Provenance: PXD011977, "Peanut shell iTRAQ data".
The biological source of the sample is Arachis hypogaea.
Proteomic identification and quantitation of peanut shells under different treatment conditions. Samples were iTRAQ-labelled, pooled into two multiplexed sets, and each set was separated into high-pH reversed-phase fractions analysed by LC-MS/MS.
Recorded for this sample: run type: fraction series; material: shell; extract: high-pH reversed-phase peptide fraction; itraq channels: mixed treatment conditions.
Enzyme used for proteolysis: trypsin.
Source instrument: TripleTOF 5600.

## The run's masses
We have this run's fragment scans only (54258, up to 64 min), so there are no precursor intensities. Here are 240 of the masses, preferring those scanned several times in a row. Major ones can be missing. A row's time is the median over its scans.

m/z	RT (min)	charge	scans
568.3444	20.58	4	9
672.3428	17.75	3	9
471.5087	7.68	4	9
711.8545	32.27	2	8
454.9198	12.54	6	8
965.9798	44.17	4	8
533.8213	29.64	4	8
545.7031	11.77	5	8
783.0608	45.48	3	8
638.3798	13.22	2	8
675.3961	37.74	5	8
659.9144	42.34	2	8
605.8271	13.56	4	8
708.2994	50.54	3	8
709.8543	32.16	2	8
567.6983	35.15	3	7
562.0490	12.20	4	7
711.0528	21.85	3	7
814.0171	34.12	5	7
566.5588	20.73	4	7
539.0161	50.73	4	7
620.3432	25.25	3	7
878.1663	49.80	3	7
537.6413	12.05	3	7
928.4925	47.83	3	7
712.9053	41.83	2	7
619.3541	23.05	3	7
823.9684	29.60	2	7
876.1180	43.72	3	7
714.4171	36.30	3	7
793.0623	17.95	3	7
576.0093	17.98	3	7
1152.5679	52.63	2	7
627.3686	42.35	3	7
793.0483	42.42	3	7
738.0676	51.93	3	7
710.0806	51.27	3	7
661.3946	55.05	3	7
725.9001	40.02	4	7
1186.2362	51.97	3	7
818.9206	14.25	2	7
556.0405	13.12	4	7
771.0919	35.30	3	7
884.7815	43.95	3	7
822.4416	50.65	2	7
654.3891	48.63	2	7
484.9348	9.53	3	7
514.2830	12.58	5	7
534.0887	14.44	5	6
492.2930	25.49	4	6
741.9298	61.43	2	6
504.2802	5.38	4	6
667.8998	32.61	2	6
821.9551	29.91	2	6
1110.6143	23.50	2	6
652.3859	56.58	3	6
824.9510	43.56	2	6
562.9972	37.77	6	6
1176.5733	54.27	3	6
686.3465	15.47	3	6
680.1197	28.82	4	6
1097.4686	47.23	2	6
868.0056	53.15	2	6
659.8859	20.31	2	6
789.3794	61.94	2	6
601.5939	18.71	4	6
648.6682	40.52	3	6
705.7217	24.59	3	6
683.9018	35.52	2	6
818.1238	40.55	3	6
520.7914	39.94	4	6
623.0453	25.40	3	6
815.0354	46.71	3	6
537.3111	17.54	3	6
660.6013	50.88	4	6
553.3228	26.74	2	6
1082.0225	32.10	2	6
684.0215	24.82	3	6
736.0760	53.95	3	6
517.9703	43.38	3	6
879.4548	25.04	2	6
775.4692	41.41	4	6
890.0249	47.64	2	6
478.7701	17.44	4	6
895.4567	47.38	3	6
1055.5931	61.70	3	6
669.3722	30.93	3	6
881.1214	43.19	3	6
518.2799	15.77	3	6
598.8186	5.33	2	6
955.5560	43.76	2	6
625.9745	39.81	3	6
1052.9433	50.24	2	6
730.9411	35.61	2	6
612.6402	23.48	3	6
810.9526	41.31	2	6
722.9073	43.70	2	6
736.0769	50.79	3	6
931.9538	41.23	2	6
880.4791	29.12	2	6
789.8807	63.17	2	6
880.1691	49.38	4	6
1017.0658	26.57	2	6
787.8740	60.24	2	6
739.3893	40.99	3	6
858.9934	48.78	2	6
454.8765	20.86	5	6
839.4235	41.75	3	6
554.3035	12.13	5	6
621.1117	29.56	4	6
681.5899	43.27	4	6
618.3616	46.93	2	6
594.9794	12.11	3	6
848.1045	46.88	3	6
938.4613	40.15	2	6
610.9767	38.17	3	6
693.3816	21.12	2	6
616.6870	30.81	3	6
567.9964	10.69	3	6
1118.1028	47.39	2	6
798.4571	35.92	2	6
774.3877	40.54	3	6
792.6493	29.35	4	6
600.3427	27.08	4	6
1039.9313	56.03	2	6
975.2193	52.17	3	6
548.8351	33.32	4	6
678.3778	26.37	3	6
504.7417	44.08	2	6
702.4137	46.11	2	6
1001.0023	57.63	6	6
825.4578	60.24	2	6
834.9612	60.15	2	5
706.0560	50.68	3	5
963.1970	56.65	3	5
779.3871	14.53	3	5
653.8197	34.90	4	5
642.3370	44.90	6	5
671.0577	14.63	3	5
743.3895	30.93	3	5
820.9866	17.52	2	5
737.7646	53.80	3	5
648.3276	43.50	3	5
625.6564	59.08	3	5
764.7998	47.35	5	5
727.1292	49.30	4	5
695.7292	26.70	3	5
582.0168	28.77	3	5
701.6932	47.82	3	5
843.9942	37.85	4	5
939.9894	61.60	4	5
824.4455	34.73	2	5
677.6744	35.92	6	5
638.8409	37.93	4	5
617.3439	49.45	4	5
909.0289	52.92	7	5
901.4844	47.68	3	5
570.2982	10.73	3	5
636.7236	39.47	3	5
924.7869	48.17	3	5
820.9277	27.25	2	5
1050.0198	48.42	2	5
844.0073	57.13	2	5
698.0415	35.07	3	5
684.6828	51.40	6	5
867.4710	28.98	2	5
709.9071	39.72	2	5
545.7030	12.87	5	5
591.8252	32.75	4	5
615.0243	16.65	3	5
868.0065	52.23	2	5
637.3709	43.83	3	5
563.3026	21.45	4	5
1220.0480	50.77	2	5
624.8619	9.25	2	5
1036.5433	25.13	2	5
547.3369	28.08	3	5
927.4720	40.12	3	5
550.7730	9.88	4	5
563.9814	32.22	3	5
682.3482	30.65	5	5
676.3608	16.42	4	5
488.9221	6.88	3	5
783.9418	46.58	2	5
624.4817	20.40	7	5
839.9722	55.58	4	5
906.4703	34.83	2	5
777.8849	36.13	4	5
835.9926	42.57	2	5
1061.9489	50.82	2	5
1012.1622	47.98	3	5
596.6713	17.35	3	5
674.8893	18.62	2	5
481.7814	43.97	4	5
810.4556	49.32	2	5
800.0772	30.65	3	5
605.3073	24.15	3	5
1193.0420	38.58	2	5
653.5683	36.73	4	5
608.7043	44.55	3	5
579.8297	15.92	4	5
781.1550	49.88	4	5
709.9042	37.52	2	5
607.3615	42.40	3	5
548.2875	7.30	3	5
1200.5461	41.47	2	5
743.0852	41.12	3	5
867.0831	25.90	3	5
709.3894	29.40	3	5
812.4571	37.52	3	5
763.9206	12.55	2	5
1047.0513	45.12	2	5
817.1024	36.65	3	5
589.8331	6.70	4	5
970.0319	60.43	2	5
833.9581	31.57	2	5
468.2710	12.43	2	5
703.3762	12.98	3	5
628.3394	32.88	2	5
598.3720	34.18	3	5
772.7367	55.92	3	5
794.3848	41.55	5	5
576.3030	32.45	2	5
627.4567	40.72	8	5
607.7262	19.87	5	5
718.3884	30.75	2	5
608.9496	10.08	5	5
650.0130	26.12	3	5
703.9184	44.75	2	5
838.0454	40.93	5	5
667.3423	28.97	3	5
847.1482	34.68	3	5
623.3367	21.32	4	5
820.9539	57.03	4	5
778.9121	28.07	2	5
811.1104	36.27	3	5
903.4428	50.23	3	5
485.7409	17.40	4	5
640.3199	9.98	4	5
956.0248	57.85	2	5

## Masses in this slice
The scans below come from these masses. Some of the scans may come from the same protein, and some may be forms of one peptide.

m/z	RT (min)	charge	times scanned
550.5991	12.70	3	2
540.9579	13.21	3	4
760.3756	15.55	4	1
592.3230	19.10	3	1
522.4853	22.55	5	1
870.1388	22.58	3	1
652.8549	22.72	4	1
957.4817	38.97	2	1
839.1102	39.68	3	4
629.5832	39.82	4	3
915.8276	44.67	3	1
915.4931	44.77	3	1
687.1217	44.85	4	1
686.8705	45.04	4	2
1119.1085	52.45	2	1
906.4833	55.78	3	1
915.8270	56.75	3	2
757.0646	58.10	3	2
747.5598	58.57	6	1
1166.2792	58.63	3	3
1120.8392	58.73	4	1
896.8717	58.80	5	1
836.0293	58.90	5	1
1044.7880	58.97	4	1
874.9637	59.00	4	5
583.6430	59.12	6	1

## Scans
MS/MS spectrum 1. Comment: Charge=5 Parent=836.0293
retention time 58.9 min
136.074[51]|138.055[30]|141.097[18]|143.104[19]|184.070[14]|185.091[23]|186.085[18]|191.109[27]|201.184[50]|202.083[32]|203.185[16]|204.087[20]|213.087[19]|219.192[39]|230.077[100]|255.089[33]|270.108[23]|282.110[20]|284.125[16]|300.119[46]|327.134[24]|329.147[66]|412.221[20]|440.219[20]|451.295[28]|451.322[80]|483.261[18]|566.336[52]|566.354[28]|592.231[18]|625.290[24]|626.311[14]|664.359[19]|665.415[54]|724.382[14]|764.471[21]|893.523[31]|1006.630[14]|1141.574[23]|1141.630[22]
Assignment: NDVPDGGLANVAATVMNLHGFVAPSDYETTLIEVVDK(itraq8)
How sure: tentative, 60%
Source protein: 2,3-bisphosphoglycerate-independent phosphoglycerate mutase (Ahy_A04g018609, A0A445DE35), if the peptide is right
Fragment ions: [(451.322, "y1"), (566.354, "y2"), (665.415, "y3"), (764.471, "y4"), (893.523, "y5"), (230.077, "b2"), (329.147, "b3"), (202.083, "a2"), (270.108, "PDG internal"), (282.110, "PSD-H2O internal"), (300.119, "PSD internal"), (136.074, "Imm-Y")]

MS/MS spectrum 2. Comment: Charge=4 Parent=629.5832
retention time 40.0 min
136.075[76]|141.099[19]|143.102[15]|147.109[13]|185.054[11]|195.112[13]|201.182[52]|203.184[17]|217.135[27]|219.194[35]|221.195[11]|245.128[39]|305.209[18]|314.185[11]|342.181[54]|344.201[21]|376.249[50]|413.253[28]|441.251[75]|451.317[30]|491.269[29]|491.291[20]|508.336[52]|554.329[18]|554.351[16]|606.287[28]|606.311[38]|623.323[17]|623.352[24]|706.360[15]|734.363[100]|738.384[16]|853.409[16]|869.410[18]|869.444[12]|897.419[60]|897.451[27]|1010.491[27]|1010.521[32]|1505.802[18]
Assignment: (itraq8)-AN(deam)DQYLPPFVIVDDN(deam)GK(itraq8)
How sure: good, 95%
Source protein: 2,3-bisphosphoglycerate-independent phosphoglycerate mutase (Ahy_A04g018609, A0A445DE35)
Fragment ions: [(451.317, "y1"), (508.336, "y2"), (623.352, "y3"), (738.384, "y4"), (853.409, "y5"), (1505.802, "y11"), (376.249, "b1"), (491.269, "b2"), (606.311, "b3"), (734.363, "b4"), (897.419, "b5"), (1010.521, "b6"), (706.360, "a4"), (195.112, "PP internal"), (245.128, "PF internal"), (342.181, "PPF internal"), (554.329, "PPFVI internal"), (136.075, "Imm-Y"), (305.209, "tag ion")]

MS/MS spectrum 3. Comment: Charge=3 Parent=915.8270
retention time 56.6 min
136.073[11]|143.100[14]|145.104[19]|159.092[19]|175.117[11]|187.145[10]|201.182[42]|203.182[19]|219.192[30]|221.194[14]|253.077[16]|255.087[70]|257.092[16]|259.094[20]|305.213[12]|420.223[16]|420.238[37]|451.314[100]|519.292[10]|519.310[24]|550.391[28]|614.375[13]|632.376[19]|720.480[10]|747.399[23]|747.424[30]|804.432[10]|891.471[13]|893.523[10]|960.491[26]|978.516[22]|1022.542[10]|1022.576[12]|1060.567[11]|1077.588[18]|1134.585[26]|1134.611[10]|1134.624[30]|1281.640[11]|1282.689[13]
Assignment: (itraq8)-DVLDGSSVGFVETLEN(deam)DLVK(itraq8)
How sure: good, 95%
Source protein: a variant or close relative of 2,3-bisphosphoglycerate-independent phosphoglycerate mutase (Ahy_A04g018609, A0A445DE35)
Fragment ions: [(451.314, "y1"), (550.391, "y2"), (893.523, "y5"), (1022.576, "y6"), (420.238, "b1"), (519.310, "b2"), (747.424, "b4"), (804.432, "b5"), (891.471, "b6"), (978.516, "b7"), (1077.588, "b8"), (1134.585, "b9"), (1281.640, "b10"), (614.375, "b3-H2O"), (960.491, "b7-H2O"), (305.213, "tag ion")]

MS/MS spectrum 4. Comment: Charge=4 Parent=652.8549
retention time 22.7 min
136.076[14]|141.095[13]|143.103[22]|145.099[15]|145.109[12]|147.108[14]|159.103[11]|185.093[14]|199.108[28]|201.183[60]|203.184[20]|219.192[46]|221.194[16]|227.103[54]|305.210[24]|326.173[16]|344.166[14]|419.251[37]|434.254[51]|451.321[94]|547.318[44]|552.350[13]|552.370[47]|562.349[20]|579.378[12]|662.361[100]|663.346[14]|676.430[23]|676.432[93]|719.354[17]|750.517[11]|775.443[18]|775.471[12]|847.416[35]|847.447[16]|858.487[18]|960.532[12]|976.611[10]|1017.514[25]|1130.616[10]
Assignment: (itraq8)-NQN(deam)GQLGLGTTEDSLVPQK(itraq8)
How sure: good, 95%
Source protein: RCC1-like domain-containing protein (Ahy_A08g040969, A0A445C178)
Fragment ions: [(451.321, "y1"), (579.378, "y2"), (676.430, "y3"), (419.251, "b1"), (547.318, "b2"), (719.354, "b4"), (847.416, "b5"), (1017.514, "b7"), (1130.616, "b8"), (562.349, "y2-NH3"), (305.210, "tag ion")]

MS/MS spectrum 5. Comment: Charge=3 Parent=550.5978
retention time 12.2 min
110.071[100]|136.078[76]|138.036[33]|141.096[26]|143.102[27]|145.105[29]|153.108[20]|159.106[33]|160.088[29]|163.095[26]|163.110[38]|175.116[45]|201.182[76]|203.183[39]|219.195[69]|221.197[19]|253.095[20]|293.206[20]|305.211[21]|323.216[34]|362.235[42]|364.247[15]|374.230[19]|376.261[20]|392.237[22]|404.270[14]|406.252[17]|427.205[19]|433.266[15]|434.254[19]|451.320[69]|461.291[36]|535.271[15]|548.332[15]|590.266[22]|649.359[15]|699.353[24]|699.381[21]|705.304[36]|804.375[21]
Assignment: (itraq8)-SSYGFVDYHDR
How sure: firm, 99%
Source protein: RRM domain-containing protein (Ahy_A08g040722, A0A445C092)
Fragment ions: [(175.116, "y1"), (427.205, "y3"), (590.266, "y4"), (705.304, "y5"), (804.375, "y6"), (392.237, "b1"), (699.353, "b4"), (364.247, "a1"), (110.071, "Imm-H"), (136.078, "Imm-Y"), (305.211, "tag ion")]

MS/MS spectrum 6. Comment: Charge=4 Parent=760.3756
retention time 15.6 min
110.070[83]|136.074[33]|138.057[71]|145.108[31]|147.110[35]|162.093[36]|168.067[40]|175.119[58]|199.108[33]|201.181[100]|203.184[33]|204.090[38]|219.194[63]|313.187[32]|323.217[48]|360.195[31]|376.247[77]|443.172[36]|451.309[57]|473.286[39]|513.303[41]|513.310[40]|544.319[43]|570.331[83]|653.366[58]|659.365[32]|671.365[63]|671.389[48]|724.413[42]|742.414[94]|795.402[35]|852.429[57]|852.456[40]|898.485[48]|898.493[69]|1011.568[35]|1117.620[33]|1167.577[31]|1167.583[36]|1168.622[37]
Assignment: (itraq8)-AHGTAVGLPTEDDMGNSEVGHNALGAGR isolated at M+1
How sure: fair, 75%
Other possibilities: (itraq8)-AHGTAVGLPTEDDMGN(deam)SEVGHNALGAGR, speculative, 10%
A deamidated peptide is hard to tell from a heavier isotope of the unmodified one.
Source protein: 2,3-bisphosphoglycerate-independent phosphoglycerate mutase (Ahy_A04g018609, A0A445DE35)
Fragment ions (best match): [(175.119, "y1"), (360.195, "y4"), (473.286, "y5"), (544.319, "y6"), (852.456, "y9"), (1167.583, "y12"), (376.247, "b1"), (513.310, "b2"), (570.331, "b3"), (671.389, "b4"), (742.414, "b5"), (898.493, "b7"), (653.366, "b4-H2O"), (724.413, "b5-H2O"), (199.108, "PT internal"), (313.187, "ALGA internal"), (110.070, "Imm-H")]

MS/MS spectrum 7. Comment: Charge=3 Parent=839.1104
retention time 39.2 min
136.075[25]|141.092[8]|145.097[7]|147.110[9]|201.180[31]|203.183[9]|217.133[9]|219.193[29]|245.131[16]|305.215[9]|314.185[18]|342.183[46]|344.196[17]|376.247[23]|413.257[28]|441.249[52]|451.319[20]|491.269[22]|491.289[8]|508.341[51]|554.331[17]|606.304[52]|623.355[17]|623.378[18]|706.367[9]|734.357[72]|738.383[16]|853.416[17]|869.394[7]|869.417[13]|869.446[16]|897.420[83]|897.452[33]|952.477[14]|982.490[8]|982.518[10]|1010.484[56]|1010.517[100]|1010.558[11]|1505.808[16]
Same neutral mass as scan 2, at another charge. The peaks in common include scan 2's b5, b6, y1, y2, y3, y4, y5 and y11.
Assignment: (itraq8)-AN(deam)DQYLPPFVIVDDN(deam)GK(itraq8)
How sure: firm, 99%
Source protein: 2,3-bisphosphoglycerate-independent phosphoglycerate mutase (Ahy_A04g018609, A0A445DE35)
Fragment ions: [(451.319, "y1"), (508.341, "y2"), (623.355, "y3"), (738.383, "y4"), (853.416, "y5"), (952.477, "y6"), (1505.808, "y11"), (376.247, "b1"), (491.269, "b2"), (606.304, "b3"), (734.357, "b4"), (897.420, "b5"), (1010.517, "b6"), (706.367, "a4"), (344.196, "PFV internal"), (441.249, "PPFV internal"), (554.331, "PPFVI internal"), (136.075, "Imm-Y")]

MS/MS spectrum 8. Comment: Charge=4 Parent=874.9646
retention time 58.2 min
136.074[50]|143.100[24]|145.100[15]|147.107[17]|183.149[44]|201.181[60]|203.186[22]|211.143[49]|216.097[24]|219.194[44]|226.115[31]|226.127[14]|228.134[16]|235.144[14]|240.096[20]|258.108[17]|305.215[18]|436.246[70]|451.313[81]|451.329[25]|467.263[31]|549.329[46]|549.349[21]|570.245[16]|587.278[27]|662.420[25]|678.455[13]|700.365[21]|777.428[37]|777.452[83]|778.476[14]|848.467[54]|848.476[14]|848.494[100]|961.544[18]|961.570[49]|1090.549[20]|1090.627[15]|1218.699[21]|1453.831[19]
Assignment: (itraq8)-MILDAIEQVGGIYVVTADHGNAEDMVK(itraq8)
How sure: good, 90%
Source protein: 2,3-bisphosphoglycerate-independent phosphoglycerate mutase (Ahy_A04g018609, A0A445DE35)
Fragment ions: [(451.313, "y1"), (1090.549, "y18 2+"), (436.246, "b1"), (549.329, "b2"), (662.420, "b3"), (777.452, "b4"), (848.494, "b5"), (961.570, "b6"), (1090.627, "b7"), (228.134, "QV internal"), (240.096, "EQ-H2O internal"), (258.108, "EQ internal"), (136.074, "Imm-Y")]

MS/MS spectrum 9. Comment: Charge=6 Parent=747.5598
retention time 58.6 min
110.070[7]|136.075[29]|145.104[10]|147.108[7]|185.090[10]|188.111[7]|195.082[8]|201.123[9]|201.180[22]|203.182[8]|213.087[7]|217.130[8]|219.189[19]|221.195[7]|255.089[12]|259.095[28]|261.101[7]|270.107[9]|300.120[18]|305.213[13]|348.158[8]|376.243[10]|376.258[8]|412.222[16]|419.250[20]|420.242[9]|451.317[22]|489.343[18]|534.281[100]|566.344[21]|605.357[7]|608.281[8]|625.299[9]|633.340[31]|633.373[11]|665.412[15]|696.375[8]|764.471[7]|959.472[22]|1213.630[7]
Assignment: (itraq8)-NDVPDGGLANVAATVMNLHGFVAPSDYETTLIEVVDK(itraq8)
How sure: tentative, 60%
Source protein: 2,3-bisphosphoglycerate-independent phosphoglycerate mutase (Ahy_A04g018609, A0A445DE35), if the peptide is right
Fragment ions: [(451.317, "y1"), (566.344, "y2"), (665.412, "y3"), (764.471, "y4"), (419.250, "b1"), (534.281, "b2"), (959.472, "b7"), (605.357, "a3"), (185.090, "PS internal"), (201.123, "TV internal"), (213.087, "PD internal"), (270.107, "PDG internal"), (300.120, "PSD internal"), (110.070, "Imm-H"), (136.075, "Imm-Y"), (305.213, "tag ion")]

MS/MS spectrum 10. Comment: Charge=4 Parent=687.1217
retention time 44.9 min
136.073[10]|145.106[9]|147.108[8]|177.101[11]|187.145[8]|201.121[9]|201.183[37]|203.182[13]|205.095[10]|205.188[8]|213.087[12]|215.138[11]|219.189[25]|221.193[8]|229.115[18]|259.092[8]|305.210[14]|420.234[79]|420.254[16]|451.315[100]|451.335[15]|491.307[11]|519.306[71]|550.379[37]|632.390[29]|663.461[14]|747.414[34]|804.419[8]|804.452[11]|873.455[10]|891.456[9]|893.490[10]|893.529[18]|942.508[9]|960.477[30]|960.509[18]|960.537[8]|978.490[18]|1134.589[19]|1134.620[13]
The same neutral mass as scan 3, in a different charge state, but 12 min earlier. The peaks in common include scan 3's b1, b2, b4, b6, b9, y1, y2 and y5.
Assignment: (itraq8)-DVLDGSSVGFVETLEN(deam)DLVK(itraq8)
How sure: good, 85%
Other possibilities: (itraq8)-DVLDGSSVGFVETLENDLVK(itraq8) isolated at M+1, speculative, 10%
A deamidated peptide is hard to tell from a heavier isotope of the unmodified one.
Source protein: a variant or close relative of 2,3-bisphosphoglycerate-independent phosphoglycerate mutase (Ahy_A04g018609, A0A445DE35)
Fragment ions (best match): [(451.315, "y1"), (550.379, "y2"), (663.461, "y3"), (893.529, "y5"), (420.234, "b1"), (519.306, "b2"), (632.390, "b3"), (747.414, "b4"), (804.452, "b5"), (891.456, "b6"), (978.490, "b7"), (1134.589, "b9"), (873.455, "b6-H2O"), (960.509, "b7-H2O"), (491.307, "a2"), (177.101, "GF-CO internal"), (187.145, "TL-CO internal"), (201.121, "LD-CO internal"), (205.095, "GF internal"), (215.138, "TL internal"), (229.115, "LD internal"), (305.210, "tag ion")]

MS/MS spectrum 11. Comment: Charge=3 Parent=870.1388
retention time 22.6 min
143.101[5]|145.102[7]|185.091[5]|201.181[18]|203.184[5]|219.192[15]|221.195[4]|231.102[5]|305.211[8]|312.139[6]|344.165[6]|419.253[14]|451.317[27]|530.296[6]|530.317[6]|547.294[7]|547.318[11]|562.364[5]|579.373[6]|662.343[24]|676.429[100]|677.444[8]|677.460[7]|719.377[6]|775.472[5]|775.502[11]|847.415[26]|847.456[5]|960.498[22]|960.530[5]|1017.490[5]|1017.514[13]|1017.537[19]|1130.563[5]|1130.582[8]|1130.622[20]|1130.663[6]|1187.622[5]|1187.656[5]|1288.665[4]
The same neutral mass as scan 4, in a different charge state and at about the same time. The peaks in common include scan 4's b1, b2, b5, b7, b8, y1, y2 and y3.
Assignment: (itraq8)-NQN(deam)GQLGLGTTEDSLVPQK(itraq8)
How sure: firm, 98%
Source protein: RCC1-like domain-containing protein (Ahy_A08g040969, A0A445C178)
Fragment ions: [(451.317, "y1"), (579.373, "y2"), (676.429, "y3"), (775.502, "y4"), (419.253, "b1"), (547.318, "b2"), (662.343, "b3"), (847.415, "b5"), (960.498, "b6"), (1017.537, "b7"), (1130.622, "b8"), (1187.622, "b9"), (1288.665, "b10"), (530.296, "b2-NH3"), (305.211, "tag ion")]

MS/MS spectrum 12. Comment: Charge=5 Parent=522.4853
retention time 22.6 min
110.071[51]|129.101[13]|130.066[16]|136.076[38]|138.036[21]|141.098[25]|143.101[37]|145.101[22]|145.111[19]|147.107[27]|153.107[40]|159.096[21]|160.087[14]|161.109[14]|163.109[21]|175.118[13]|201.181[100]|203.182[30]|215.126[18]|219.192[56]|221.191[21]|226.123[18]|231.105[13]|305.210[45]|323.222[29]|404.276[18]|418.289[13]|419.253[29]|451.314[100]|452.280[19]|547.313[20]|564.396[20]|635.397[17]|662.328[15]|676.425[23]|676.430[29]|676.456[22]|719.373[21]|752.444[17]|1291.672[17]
Assignment: (itraq8)-NQN(deam)GQLGLGTTEDSLVPQK(itraq8)
How sure: tentative, 50%
Source protein: RCC1-like domain-containing protein (Ahy_A08g040969, A0A445C178), if the peptide is right
Fragment ions: [(451.314, "y1"), (676.430, "y3"), (419.253, "b1"), (547.313, "b2"), (662.328, "b3"), (719.373, "b4"), (305.210, "tag ion")]

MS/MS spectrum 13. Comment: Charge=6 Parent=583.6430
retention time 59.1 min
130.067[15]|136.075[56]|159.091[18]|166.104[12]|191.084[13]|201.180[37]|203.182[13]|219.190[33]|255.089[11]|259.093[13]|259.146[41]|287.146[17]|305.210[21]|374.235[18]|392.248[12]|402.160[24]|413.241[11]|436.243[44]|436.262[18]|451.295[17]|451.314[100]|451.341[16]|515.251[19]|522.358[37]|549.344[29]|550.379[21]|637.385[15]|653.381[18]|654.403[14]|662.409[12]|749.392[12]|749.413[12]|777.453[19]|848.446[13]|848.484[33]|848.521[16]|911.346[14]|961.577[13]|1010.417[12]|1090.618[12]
The same neutral mass as scan 8, in a different charge state. The peaks in common include scan 8's b3, b4, b5, b6, b7 and y1.
Assignment: (itraq8)-MILDAIEQVGGIYVVTADHGNAEDMVK(itraq8)
How sure: good, 90%
Source protein: 2,3-bisphosphoglycerate-independent phosphoglycerate mutase (Ahy_A04g018609, A0A445DE35)
Fragment ions: [(451.314, "y1"), (550.379, "y2"), (549.344, "b2"), (662.409, "b3"), (777.453, "b4"), (848.484, "b5"), (961.577, "b6"), (1090.618, "b7"), (413.241, "ILDA internal"), (136.075, "Imm-Y")]

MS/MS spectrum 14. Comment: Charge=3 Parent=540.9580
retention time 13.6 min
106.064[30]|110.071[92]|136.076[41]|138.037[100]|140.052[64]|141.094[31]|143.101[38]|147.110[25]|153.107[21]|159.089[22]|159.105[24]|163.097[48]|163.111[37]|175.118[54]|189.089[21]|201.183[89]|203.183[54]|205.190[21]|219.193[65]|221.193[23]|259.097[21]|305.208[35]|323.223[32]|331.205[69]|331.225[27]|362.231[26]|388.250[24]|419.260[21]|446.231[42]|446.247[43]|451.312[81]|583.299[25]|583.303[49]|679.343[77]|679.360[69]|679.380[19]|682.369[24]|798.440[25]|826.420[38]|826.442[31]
Assignment: (itraq8)-TSGEFLVHN(deam)GVR
How sure: firm, 99%
Source protein: 2,3-bisphosphoglycerate-independent phosphoglycerate mutase (Ahy_A04g018609, A0A445DE35)
Fragment ions: [(175.118, "y1"), (331.205, "y3"), (446.231, "y4"), (583.299, "y5"), (682.369, "y6"), (679.360, "b4"), (826.420, "b5"), (110.071, "Imm-H")]

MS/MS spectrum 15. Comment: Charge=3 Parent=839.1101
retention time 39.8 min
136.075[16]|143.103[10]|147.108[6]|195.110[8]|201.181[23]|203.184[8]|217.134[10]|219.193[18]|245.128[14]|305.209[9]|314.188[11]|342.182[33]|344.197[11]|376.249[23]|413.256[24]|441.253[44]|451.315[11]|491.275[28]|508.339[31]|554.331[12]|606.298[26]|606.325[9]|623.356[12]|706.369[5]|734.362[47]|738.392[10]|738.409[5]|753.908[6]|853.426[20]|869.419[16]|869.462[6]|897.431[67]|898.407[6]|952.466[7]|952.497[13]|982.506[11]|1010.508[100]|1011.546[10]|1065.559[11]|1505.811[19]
The same precursor as scan 7. Recurring here: scan 7's b6, y1, y2, y3, y4, y5, y6 and y11.
Assignment: (itraq8)-AN(deam)DQYLPPFVIVDDN(deam)GK(itraq8)
How sure: firm, 99%
Source protein: 2,3-bisphosphoglycerate-independent phosphoglycerate mutase (Ahy_A04g018609, A0A445DE35)
Fragment ions: [(451.315, "y1"), (508.339, "y2"), (623.356, "y3"), (738.392, "y4"), (853.426, "y5"), (952.497, "y6"), (1065.559, "y7"), (1505.811, "y11"), (376.249, "b1"), (491.275, "b2"), (606.298, "b3"), (734.362, "b4"), (897.431, "b5"), (1010.508, "b6"), (706.369, "a4"), (982.506, "a6"), (195.110, "PP internal"), (217.134, "PF-CO internal"), (245.128, "PF internal"), (342.182, "PPF internal"), (344.197, "PFV internal"), (554.331, "PPFVI internal"), (136.075, "Imm-Y"), (305.209, "tag ion")]

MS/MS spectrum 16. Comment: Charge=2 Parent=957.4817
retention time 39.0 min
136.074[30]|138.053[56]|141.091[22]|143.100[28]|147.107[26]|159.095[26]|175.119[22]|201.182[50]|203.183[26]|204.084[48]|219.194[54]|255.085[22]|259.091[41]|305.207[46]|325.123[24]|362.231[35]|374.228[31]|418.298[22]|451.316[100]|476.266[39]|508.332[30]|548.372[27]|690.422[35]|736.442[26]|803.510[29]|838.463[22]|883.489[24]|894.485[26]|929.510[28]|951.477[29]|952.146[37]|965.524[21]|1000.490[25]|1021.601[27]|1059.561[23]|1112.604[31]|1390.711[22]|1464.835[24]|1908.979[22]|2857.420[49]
Assignment: unidentified

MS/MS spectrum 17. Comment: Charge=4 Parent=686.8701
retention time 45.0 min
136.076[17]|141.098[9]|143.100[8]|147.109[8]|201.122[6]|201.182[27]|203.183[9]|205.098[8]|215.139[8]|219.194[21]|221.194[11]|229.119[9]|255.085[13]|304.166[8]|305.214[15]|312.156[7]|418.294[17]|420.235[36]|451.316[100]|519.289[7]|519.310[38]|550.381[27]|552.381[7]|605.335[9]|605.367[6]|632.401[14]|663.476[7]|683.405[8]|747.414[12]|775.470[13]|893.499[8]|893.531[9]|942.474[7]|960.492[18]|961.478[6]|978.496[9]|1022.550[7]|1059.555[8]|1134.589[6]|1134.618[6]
Relative to scan 10, the neutral mass is about 1.01 Da lighter. The peaks in common include scan 10's b2, b3, b4, b7, b9, y1, y2 and y3.
Assignment: (itraq8)-DVLDGSSVGFVETLENDLVK(itraq8)
How sure: good, 90%
Source protein: a variant or close relative of 2,3-bisphosphoglycerate-independent phosphoglycerate mutase (Ahy_A04g018609, A0A445DE35)
Fragment ions: [(451.316, "y1"), (550.381, "y2"), (663.476, "y3"), (420.235, "b1"), (519.310, "b2"), (632.401, "b3"), (747.414, "b4"), (978.496, "b7"), (1134.589, "b9"), (960.492, "b7-H2O"), (1059.555, "b8-H2O"), (201.122, "LD-CO internal"), (205.098, "GF internal"), (215.139, "TL internal"), (229.119, "LD internal"), (304.166, "VGF internal")]

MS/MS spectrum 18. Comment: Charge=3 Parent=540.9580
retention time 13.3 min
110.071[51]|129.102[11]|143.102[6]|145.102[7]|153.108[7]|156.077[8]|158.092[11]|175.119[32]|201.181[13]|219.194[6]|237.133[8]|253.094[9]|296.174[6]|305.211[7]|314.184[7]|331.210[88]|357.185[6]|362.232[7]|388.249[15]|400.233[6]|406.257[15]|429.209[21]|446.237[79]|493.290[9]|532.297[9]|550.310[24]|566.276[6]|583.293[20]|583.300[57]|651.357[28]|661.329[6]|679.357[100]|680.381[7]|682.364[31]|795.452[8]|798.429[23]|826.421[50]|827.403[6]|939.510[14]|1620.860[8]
The same precursor as scan 14 and at about the same time. Shared peaks include that scan's b4, b5, y1, y3, y4, y5 and y6.
Assignment: (itraq8)-TSGEFLVHN(deam)GVR
How sure: firm, 99%
Source protein: 2,3-bisphosphoglycerate-independent phosphoglycerate mutase (Ahy_A04g018609, A0A445DE35)
Fragment ions: [(175.119, "y1"), (331.210, "y3"), (446.237, "y4"), (583.293, "y5"), (682.364, "y6"), (795.452, "y7"), (406.257, "b1"), (493.290, "b2"), (550.310, "b3"), (679.357, "b4"), (826.421, "b5"), (939.510, "b6"), (158.092, "y1-NH3"), (314.184, "y3-NH3"), (429.209, "y4-NH3"), (566.276, "y5-NH3"), (532.297, "b3-H2O"), (798.429, "a5"), (1620.860, "p"), (237.133, "VH internal"), (253.094, "HN(deam) internal"), (110.071, "Imm-H"), (305.211, "tag ion")]

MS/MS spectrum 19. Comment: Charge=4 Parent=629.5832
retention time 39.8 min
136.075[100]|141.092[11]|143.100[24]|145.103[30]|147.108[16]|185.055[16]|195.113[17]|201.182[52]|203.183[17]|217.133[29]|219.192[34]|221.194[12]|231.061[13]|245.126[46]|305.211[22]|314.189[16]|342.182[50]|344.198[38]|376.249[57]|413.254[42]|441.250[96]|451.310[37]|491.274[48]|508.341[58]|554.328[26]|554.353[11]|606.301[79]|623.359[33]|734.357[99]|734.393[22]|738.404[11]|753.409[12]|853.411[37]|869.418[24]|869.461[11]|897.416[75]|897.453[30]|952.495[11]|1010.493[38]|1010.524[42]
The same precursor as scan 2 and at about the same time. The peaks in common include scan 2's b3, b4, b5, b6, y1, y2, y3 and y5.
Assignment: (itraq8)-AN(deam)DQYLPPFVIVDDN(deam)GK(itraq8)
How sure: firm, 99%
Source protein: 2,3-bisphosphoglycerate-independent phosphoglycerate mutase (Ahy_A04g018609, A0A445DE35)
Fragment ions: [(451.310, "y1"), (508.341, "y2"), (623.359, "y3"), (738.404, "y4"), (853.411, "y5"), (952.495, "y6"), (753.409, "y11 2+"), (376.249, "b1"), (491.274, "b2"), (606.301, "b3"), (734.357, "b4"), (897.416, "b5"), (1010.524, "b6"), (195.113, "PP internal"), (217.133, "PF-CO internal"), (231.061, "N(deam)D internal"), (245.126, "PF internal"), (342.182, "PPF internal"), (344.198, "PFV internal"), (441.250, "PPFV internal"), (554.328, "PPFVI internal"), (136.075, "Imm-Y"), (305.211, "tag ion")]

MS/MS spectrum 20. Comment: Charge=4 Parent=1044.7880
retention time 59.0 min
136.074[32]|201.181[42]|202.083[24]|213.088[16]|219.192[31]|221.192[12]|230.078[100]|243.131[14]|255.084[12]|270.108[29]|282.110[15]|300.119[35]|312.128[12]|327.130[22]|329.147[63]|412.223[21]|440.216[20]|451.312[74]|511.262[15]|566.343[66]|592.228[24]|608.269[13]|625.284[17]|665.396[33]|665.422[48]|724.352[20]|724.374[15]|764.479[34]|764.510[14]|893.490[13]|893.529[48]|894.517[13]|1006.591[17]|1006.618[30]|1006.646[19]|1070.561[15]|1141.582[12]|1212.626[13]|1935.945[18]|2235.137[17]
Assignment: NDVPDGGLANVAATVMNLHGFVAPSDYETTLIEVVDK(itraq8)
How sure: good, 90%
Source protein: 2,3-bisphosphoglycerate-independent phosphoglycerate mutase (Ahy_A04g018609, A0A445DE35)
Fragment ions: [(451.312, "y1"), (566.343, "y2"), (665.422, "y3"), (764.479, "y4"), (893.529, "y5"), (1006.618, "y6"), (1212.626, "y19 2+"), (230.078, "b2"), (329.147, "b3"), (202.083, "a2"), (213.088, "PD internal"), (270.108, "PDG internal"), (282.110, "PSD-H2O internal"), (300.119, "PSD internal"), (327.130, "PDGG internal"), (440.216, "PDGGL internal"), (592.228, "PSDYE internal"), (136.074, "Imm-Y")]

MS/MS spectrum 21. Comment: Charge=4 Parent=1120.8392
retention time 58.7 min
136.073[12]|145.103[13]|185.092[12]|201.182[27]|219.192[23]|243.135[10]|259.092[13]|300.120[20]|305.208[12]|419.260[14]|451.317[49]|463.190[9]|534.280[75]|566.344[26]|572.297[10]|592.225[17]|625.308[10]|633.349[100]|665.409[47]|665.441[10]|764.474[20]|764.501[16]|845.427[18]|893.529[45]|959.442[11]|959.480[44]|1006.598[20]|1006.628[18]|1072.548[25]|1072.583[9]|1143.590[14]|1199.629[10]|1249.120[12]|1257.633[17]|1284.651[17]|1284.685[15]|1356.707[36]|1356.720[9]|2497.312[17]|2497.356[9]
Compared with scan 20, the neutral mass is about 304.20 Da heavier. The peaks in common include scan 20's y1, y2, y3, y4, y5 and y6. Moved by the same mass: scan 20's b2 to 534.280, b3 to 633.349.
Assignment: (itraq8)-NDVPDGGLANVAATVMNLHGFVAPSDYETTLIEVVDK(itraq8)
How sure: firm, 99%
Source protein: 2,3-bisphosphoglycerate-independent phosphoglycerate mutase (Ahy_A04g018609, A0A445DE35)
Fragment ions: [(451.317, "y1"), (566.344, "y2"), (665.409, "y3"), (764.474, "y4"), (893.529, "y5"), (1006.598, "y6"), (419.260, "b1"), (534.280, "b2"), (633.349, "b3"), (845.427, "b5"), (959.480, "b7"), (1072.548, "b8"), (1143.590, "b9"), (1257.633, "b10"), (1356.707, "b11"), (1199.629, "b21 2+"), (2497.312, "b22"), (1249.120, "b22 2+"), (1284.651, "b23 2+"), (185.092, "PS internal"), (243.135, "IE internal"), (300.120, "PSD internal"), (592.225, "PSDYE internal"), (136.073, "Imm-Y")]

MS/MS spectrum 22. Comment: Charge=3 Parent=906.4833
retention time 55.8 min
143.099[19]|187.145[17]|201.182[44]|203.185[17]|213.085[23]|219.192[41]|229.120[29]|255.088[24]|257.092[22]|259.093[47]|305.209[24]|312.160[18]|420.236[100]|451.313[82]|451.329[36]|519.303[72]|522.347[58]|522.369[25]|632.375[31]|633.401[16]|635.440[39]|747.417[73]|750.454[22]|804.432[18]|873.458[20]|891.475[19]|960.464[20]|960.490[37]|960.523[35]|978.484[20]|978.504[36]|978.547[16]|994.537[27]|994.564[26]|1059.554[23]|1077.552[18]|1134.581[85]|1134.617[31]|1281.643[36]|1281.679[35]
Assignment: (itraq8)-DVLDGSSVGFVETLEN(deam)DLAK(itraq8)
How sure: good, 90%
Other possibilities: (itraq8)-DVLDGSSVGFVETLENDLAK(itraq8) isolated at M+1, speculative, 5%
A deamidated peptide is hard to tell from a heavier isotope of the unmodified one.
Source protein: 2,3-bisphosphoglycerate-independent phosphoglycerate mutase (Ahy_A04g018609, A0A445DE35)
Fragment ions (best match): [(451.313, "y1"), (522.347, "y2"), (635.440, "y3"), (750.454, "y4"), (994.537, "y6"), (420.236, "b1"), (519.303, "b2"), (632.375, "b3"), (747.417, "b4"), (804.432, "b5"), (891.475, "b6"), (978.504, "b7"), (1077.552, "b8"), (1134.581, "b9"), (1281.679, "b10"), (873.458, "b6-H2O"), (960.490, "b7-H2O"), (1059.554, "b8-H2O"), (305.209, "tag ion")]

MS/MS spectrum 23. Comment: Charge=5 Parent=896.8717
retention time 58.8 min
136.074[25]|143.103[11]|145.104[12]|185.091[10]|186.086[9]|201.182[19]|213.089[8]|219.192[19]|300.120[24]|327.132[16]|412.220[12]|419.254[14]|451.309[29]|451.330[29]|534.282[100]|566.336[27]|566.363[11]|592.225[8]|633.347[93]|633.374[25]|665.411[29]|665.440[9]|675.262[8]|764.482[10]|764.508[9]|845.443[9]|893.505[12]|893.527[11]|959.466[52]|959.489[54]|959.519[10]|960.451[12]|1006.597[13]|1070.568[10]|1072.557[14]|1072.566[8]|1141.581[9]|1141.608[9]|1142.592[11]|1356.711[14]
The same neutral mass as scan 21, in a different charge state and at about the same time. The peaks in common include that scan's b8, b11, y1, y2, y3, y4, y5 and y6.
Assignment: (itraq8)-NDVPDGGLANVAATVMNLHGFVAPSDYETTLIEVVDK(itraq8)
How sure: good, 90%
Source protein: 2,3-bisphosphoglycerate-independent phosphoglycerate mutase (Ahy_A04g018609, A0A445DE35)
Fragment ions: [(451.309, "y1"), (566.336, "y2"), (665.411, "y3"), (764.482, "y4"), (893.527, "y5"), (1006.597, "y6"), (419.254, "b1"), (534.282, "b2"), (633.347, "b3"), (845.443, "b5"), (959.466, "b7"), (1072.557, "b8"), (1356.711, "b11"), (185.091, "PS internal"), (186.086, "AN internal"), (300.120, "PSD internal"), (592.225, "PSDYE internal"), (136.074, "Imm-Y")]

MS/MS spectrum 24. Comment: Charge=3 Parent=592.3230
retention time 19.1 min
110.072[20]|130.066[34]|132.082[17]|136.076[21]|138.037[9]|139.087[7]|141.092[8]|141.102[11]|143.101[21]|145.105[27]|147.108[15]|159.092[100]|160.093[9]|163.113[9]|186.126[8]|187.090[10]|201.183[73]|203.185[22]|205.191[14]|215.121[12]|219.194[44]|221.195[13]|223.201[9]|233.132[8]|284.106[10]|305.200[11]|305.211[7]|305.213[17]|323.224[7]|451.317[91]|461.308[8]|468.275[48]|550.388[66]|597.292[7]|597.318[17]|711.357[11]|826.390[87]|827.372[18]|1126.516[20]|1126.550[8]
Assignment: (itraq8)-YENDWNVVK(itraq8)
How sure: firm, 99%
Source protein: 2,3-bisphosphoglycerate-independent phosphoglycerate mutase (Ahy_A04g018609, A0A445DE35)
Fragment ions: [(451.317, "y1"), (550.388, "y2"), (468.275, "b1"), (597.318, "b2"), (711.357, "b3"), (826.390, "b4"), (1126.516, "b6"), (136.076, "Imm-Y"), (159.092, "Imm-W"), (305.213, "tag ion")]

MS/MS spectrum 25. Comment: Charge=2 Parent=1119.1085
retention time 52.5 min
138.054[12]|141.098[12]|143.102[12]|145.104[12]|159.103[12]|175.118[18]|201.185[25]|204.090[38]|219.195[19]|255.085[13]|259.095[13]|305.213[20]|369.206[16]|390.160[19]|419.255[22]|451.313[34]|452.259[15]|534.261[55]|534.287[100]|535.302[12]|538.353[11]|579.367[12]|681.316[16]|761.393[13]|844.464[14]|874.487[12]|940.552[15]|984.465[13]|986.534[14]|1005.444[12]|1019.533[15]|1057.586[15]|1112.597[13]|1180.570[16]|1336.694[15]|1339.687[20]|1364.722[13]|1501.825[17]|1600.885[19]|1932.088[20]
Assignment: (itraq8)-NDPEILAMTNLIAAYQR
How sure: fair, 65%
Source protein: COP9 signalosome complex subunit 2 (Ahy_B02g061086, A0A445AK79), if the peptide is right
Fragment ions: [(175.118, "y1"), (1364.722, "y12"), (419.255, "b1"), (534.287, "b2"), (986.534, "b6"), (1057.586, "b7"), (305.213, "tag ion")]

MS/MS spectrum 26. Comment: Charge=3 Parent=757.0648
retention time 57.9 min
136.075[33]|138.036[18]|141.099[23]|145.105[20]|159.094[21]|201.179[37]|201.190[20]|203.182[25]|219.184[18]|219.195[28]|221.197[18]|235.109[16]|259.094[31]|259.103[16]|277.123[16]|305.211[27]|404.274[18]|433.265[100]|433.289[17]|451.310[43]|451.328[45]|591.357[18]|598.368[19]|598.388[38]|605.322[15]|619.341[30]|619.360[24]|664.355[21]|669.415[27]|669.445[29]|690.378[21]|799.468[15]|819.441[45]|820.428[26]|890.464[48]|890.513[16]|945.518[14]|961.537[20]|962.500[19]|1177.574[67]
Assignment: (itraq8)-QWAEAATDFFEAFK(itraq8)
How sure: firm, 99%
Source protein: COP9 signalosome complex subunit 2 (Ahy_B02g061086, A0A445AK79)
Fragment ions: [(451.310, "y1"), (598.388, "y2"), (669.415, "y3"), (945.518, "y5"), (433.265, "b1"), (619.341, "b2"), (690.378, "b3"), (819.441, "b4"), (890.464, "b5"), (1177.574, "b8"), (591.357, "a2"), (159.094, "Imm-W")]

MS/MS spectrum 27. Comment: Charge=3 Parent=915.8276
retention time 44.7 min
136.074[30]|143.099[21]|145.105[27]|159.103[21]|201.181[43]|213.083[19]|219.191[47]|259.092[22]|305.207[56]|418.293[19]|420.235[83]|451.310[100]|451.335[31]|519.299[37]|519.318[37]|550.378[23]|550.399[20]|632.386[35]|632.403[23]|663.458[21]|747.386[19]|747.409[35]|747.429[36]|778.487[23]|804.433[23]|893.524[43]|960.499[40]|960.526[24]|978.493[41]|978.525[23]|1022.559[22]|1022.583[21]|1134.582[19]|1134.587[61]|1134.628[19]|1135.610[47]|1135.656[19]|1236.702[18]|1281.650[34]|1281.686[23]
The same precursor as scan 3, but 12 min earlier. The peaks in common include that scan's b5, b7, b9, b10, y1, y2, y5 and y6.
Assignment: (itraq8)-DVLDGSSVGFVETLEN(deam)DLVK(itraq8)
How sure: firm, 99%
Source protein: a variant or close relative of 2,3-bisphosphoglycerate-independent phosphoglycerate mutase (Ahy_A04g018609, A0A445DE35)
Fragment ions: [(451.310, "y1"), (550.378, "y2"), (663.458, "y3"), (778.487, "y4"), (893.524, "y5"), (1022.559, "y6"), (1135.656, "y7"), (1236.702, "y8"), (420.235, "b1"), (519.299, "b2"), (632.386, "b3"), (747.409, "b4"), (804.433, "b5"), (978.493, "b7"), (1134.587, "b9"), (1281.650, "b10"), (960.499, "b7-H2O")]

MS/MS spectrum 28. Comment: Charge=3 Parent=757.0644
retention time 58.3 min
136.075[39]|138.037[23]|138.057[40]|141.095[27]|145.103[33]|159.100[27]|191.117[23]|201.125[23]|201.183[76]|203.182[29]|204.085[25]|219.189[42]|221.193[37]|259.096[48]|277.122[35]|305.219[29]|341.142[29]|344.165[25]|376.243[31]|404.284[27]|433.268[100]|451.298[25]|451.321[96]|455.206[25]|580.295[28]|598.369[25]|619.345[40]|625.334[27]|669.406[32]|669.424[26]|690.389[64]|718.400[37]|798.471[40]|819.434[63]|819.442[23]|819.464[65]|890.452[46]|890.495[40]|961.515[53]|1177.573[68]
The same precursor as scan 26 and at about the same time. The peaks in common include scan 26's b1, b2, b3, b4, b5, b8, y1 and y3.
Assignment: (itraq8)-QWAEAATDFFEAFK(itraq8)
How sure: firm, 99%
Source protein: COP9 signalosome complex subunit 2 (Ahy_B02g061086, A0A445AK79)
Fragment ions: [(451.321, "y1"), (669.424, "y3"), (798.471, "y4"), (433.268, "b1"), (619.345, "b2"), (690.389, "b3"), (819.434, "b4"), (890.452, "b5"), (961.515, "b6"), (1177.573, "b8")]

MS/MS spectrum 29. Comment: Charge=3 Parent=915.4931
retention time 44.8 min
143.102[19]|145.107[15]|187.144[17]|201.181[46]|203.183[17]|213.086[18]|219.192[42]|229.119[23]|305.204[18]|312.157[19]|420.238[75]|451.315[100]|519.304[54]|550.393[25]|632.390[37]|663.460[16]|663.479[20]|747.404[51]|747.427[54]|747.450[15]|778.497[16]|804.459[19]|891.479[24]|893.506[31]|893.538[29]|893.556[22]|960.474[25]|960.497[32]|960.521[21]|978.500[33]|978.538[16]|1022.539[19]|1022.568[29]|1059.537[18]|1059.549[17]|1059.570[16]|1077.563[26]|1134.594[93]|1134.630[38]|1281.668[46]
Same neutral mass as scan 17, at another charge and at about the same time. The peaks in common include that scan's b2, b3, b4, b7, b9, y1, y2 and y3.
Assignment: (itraq8)-DVLDGSSVGFVETLENDLVK(itraq8)
How sure: firm, 99%
Source protein: a variant or close relative of 2,3-bisphosphoglycerate-independent phosphoglycerate mutase (Ahy_A04g018609, A0A445DE35)
Fragment ions: [(451.315, "y1"), (550.393, "y2"), (663.479, "y3"), (778.497, "y4"), (420.238, "b1"), (519.304, "b2"), (632.390, "b3"), (747.427, "b4"), (891.479, "b6"), (978.500, "b7"), (1077.563, "b8"), (1134.594, "b9"), (1281.668, "b10"), (960.497, "b7-H2O"), (1059.570, "b8-H2O"), (229.119, "LD internal")]

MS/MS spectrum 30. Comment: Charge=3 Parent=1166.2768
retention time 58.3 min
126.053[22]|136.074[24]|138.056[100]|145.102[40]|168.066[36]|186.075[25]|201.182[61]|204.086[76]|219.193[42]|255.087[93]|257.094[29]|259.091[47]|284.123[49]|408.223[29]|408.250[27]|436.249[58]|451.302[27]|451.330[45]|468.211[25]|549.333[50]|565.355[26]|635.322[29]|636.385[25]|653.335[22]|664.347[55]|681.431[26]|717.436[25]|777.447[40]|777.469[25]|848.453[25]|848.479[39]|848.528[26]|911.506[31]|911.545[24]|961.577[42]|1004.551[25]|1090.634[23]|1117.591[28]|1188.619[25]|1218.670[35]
Same neutral mass as scan 13, at another charge. The peaks in common include scan 13's b2, b4, b5 and b6.
Assignment: (itraq8)-MILDAIEQVGGIYVVTADHGNAEDMVK(itraq8)
How sure: good, 90%
Source protein: 2,3-bisphosphoglycerate-independent phosphoglycerate mutase (Ahy_A04g018609, A0A445DE35)
Fragment ions: [(681.431, "y3"), (436.249, "b1"), (549.333, "b2"), (777.447, "b4"), (848.479, "b5"), (961.577, "b6"), (1218.670, "b8"), (408.250, "a1"), (136.074, "Imm-Y")]

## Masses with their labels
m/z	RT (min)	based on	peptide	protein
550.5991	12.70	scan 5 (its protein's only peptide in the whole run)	(itraq8)-SSYGFVDYHDR	RRM domain-containing protein (A0A445C092) (rests on one peptide)
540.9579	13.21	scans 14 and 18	(itraq8)-TSGEFLVHN(deam)GVR	2,3-bisphosphoglycerate-independent phosphoglycerate mutase (A0A445DE35)
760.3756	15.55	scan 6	(itraq8)-AHGTAVGLPTEDDMGNSEVGHNALGAGR isolated at M+1 (uncertain)	2,3-bisphosphoglycerate-independent phosphoglycerate mutase (A0A445DE35)
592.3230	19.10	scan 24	(itraq8)-YENDWNVVK(itraq8)	2,3-bisphosphoglycerate-independent phosphoglycerate mutase (A0A445DE35)
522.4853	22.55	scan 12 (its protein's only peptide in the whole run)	(itraq8)-NQN(deam)GQLGLGTTEDSLVPQK(itraq8) (only a guess)	RCC1-like domain-containing protein (A0A445C178), if the peptide is right (rests on one peptide)
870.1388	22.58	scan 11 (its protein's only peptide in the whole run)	(itraq8)-NQN(deam)GQLGLGTTEDSLVPQK(itraq8)	RCC1-like domain-containing protein (A0A445C178) (rests on one peptide)
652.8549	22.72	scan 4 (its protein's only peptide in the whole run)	(itraq8)-NQN(deam)GQLGLGTTEDSLVPQK(itraq8)	RCC1-like domain-containing protein (A0A445C178) (rests on one peptide)
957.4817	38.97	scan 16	unknown	-
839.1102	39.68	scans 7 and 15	(itraq8)-AN(deam)DQYLPPFVIVDDN(deam)GK(itraq8)	2,3-bisphosphoglycerate-independent phosphoglycerate mutase (A0A445DE35)
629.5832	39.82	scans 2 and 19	(itraq8)-AN(deam)DQYLPPFVIVDDN(deam)GK(itraq8)	2,3-bisphosphoglycerate-independent phosphoglycerate mutase (A0A445DE35)
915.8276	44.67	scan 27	(itraq8)-DVLDGSSVGFVETLEN(deam)DLVK(itraq8)	a variant or close relative of 2,3-bisphosphoglycerate-independent phosphoglycerate mutase (A0A445DE35)
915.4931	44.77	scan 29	(itraq8)-DVLDGSSVGFVETLENDLVK(itraq8)	a variant or close relative of 2,3-bisphosphoglycerate-independent phosphoglycerate mutase (A0A445DE35)
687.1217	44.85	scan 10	(itraq8)-DVLDGSSVGFVETLEN(deam)DLVK(itraq8)	a variant or close relative of 2,3-bisphosphoglycerate-independent phosphoglycerate mutase (A0A445DE35)
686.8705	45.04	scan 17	(itraq8)-DVLDGSSVGFVETLENDLVK(itraq8)	a variant or close relative of 2,3-bisphosphoglycerate-independent phosphoglycerate mutase (A0A445DE35)
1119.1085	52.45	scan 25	(itraq8)-NDPEILAMTNLIAAYQR (uncertain)	COP9 signalosome complex subunit 2 (A0A445AK79), if the peptide is right
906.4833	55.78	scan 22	(itraq8)-DVLDGSSVGFVETLEN(deam)DLAK(itraq8)	2,3-bisphosphoglycerate-independent phosphoglycerate mutase (A0A445DE35)
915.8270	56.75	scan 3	(itraq8)-DVLDGSSVGFVETLEN(deam)DLVK(itraq8)	a variant or close relative of 2,3-bisphosphoglycerate-independent phosphoglycerate mutase (A0A445DE35)
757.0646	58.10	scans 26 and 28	(itraq8)-QWAEAATDFFEAFK(itraq8)	COP9 signalosome complex subunit 2 (A0A445AK79)
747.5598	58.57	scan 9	(itraq8)-NDVPDGGLANVAATVMNLHGFVAPSDYETTLIEVVDK(itraq8) (uncertain)	2,3-bisphosphoglycerate-independent phosphoglycerate mutase (A0A445DE35), if the peptide is right
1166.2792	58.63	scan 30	(itraq8)-MILDAIEQVGGIYVVTADHGNAEDMVK(itraq8)	2,3-bisphosphoglycerate-independent phosphoglycerate mutase (A0A445DE35)
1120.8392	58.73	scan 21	(itraq8)-NDVPDGGLANVAATVMNLHGFVAPSDYETTLIEVVDK(itraq8)	2,3-bisphosphoglycerate-independent phosphoglycerate mutase (A0A445DE35)
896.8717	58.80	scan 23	(itraq8)-NDVPDGGLANVAATVMNLHGFVAPSDYETTLIEVVDK(itraq8)	2,3-bisphosphoglycerate-independent phosphoglycerate mutase (A0A445DE35)
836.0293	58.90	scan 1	NDVPDGGLANVAATVMNLHGFVAPSDYETTLIEVVDK(itraq8) (uncertain)	2,3-bisphosphoglycerate-independent phosphoglycerate mutase (A0A445DE35), if the peptide is right
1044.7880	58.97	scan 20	NDVPDGGLANVAATVMNLHGFVAPSDYETTLIEVVDK(itraq8)	2,3-bisphosphoglycerate-independent phosphoglycerate mutase (A0A445DE35)
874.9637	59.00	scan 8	(itraq8)-MILDAIEQVGGIYVVTADHGNAEDMVK(itraq8)	2,3-bisphosphoglycerate-independent phosphoglycerate mutase (A0A445DE35)
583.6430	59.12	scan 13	(itraq8)-MILDAIEQVGGIYVVTADHGNAEDMVK(itraq8)	2,3-bisphosphoglycerate-independent phosphoglycerate mutase (A0A445DE35)

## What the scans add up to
- Scans 2, 3, 6, 7, 8, 10, 13, 14, 15, 17, 18, 19, 20, 21, 22, 23, 24, 27, 29 and 30: 8 peptides of 2,3-bisphosphoglycerate-independent phosphoglycerate mutase (Ahy_A04g018609, A0A445DE35) or of its close relatives. Scans 1 and 9 may belong here too.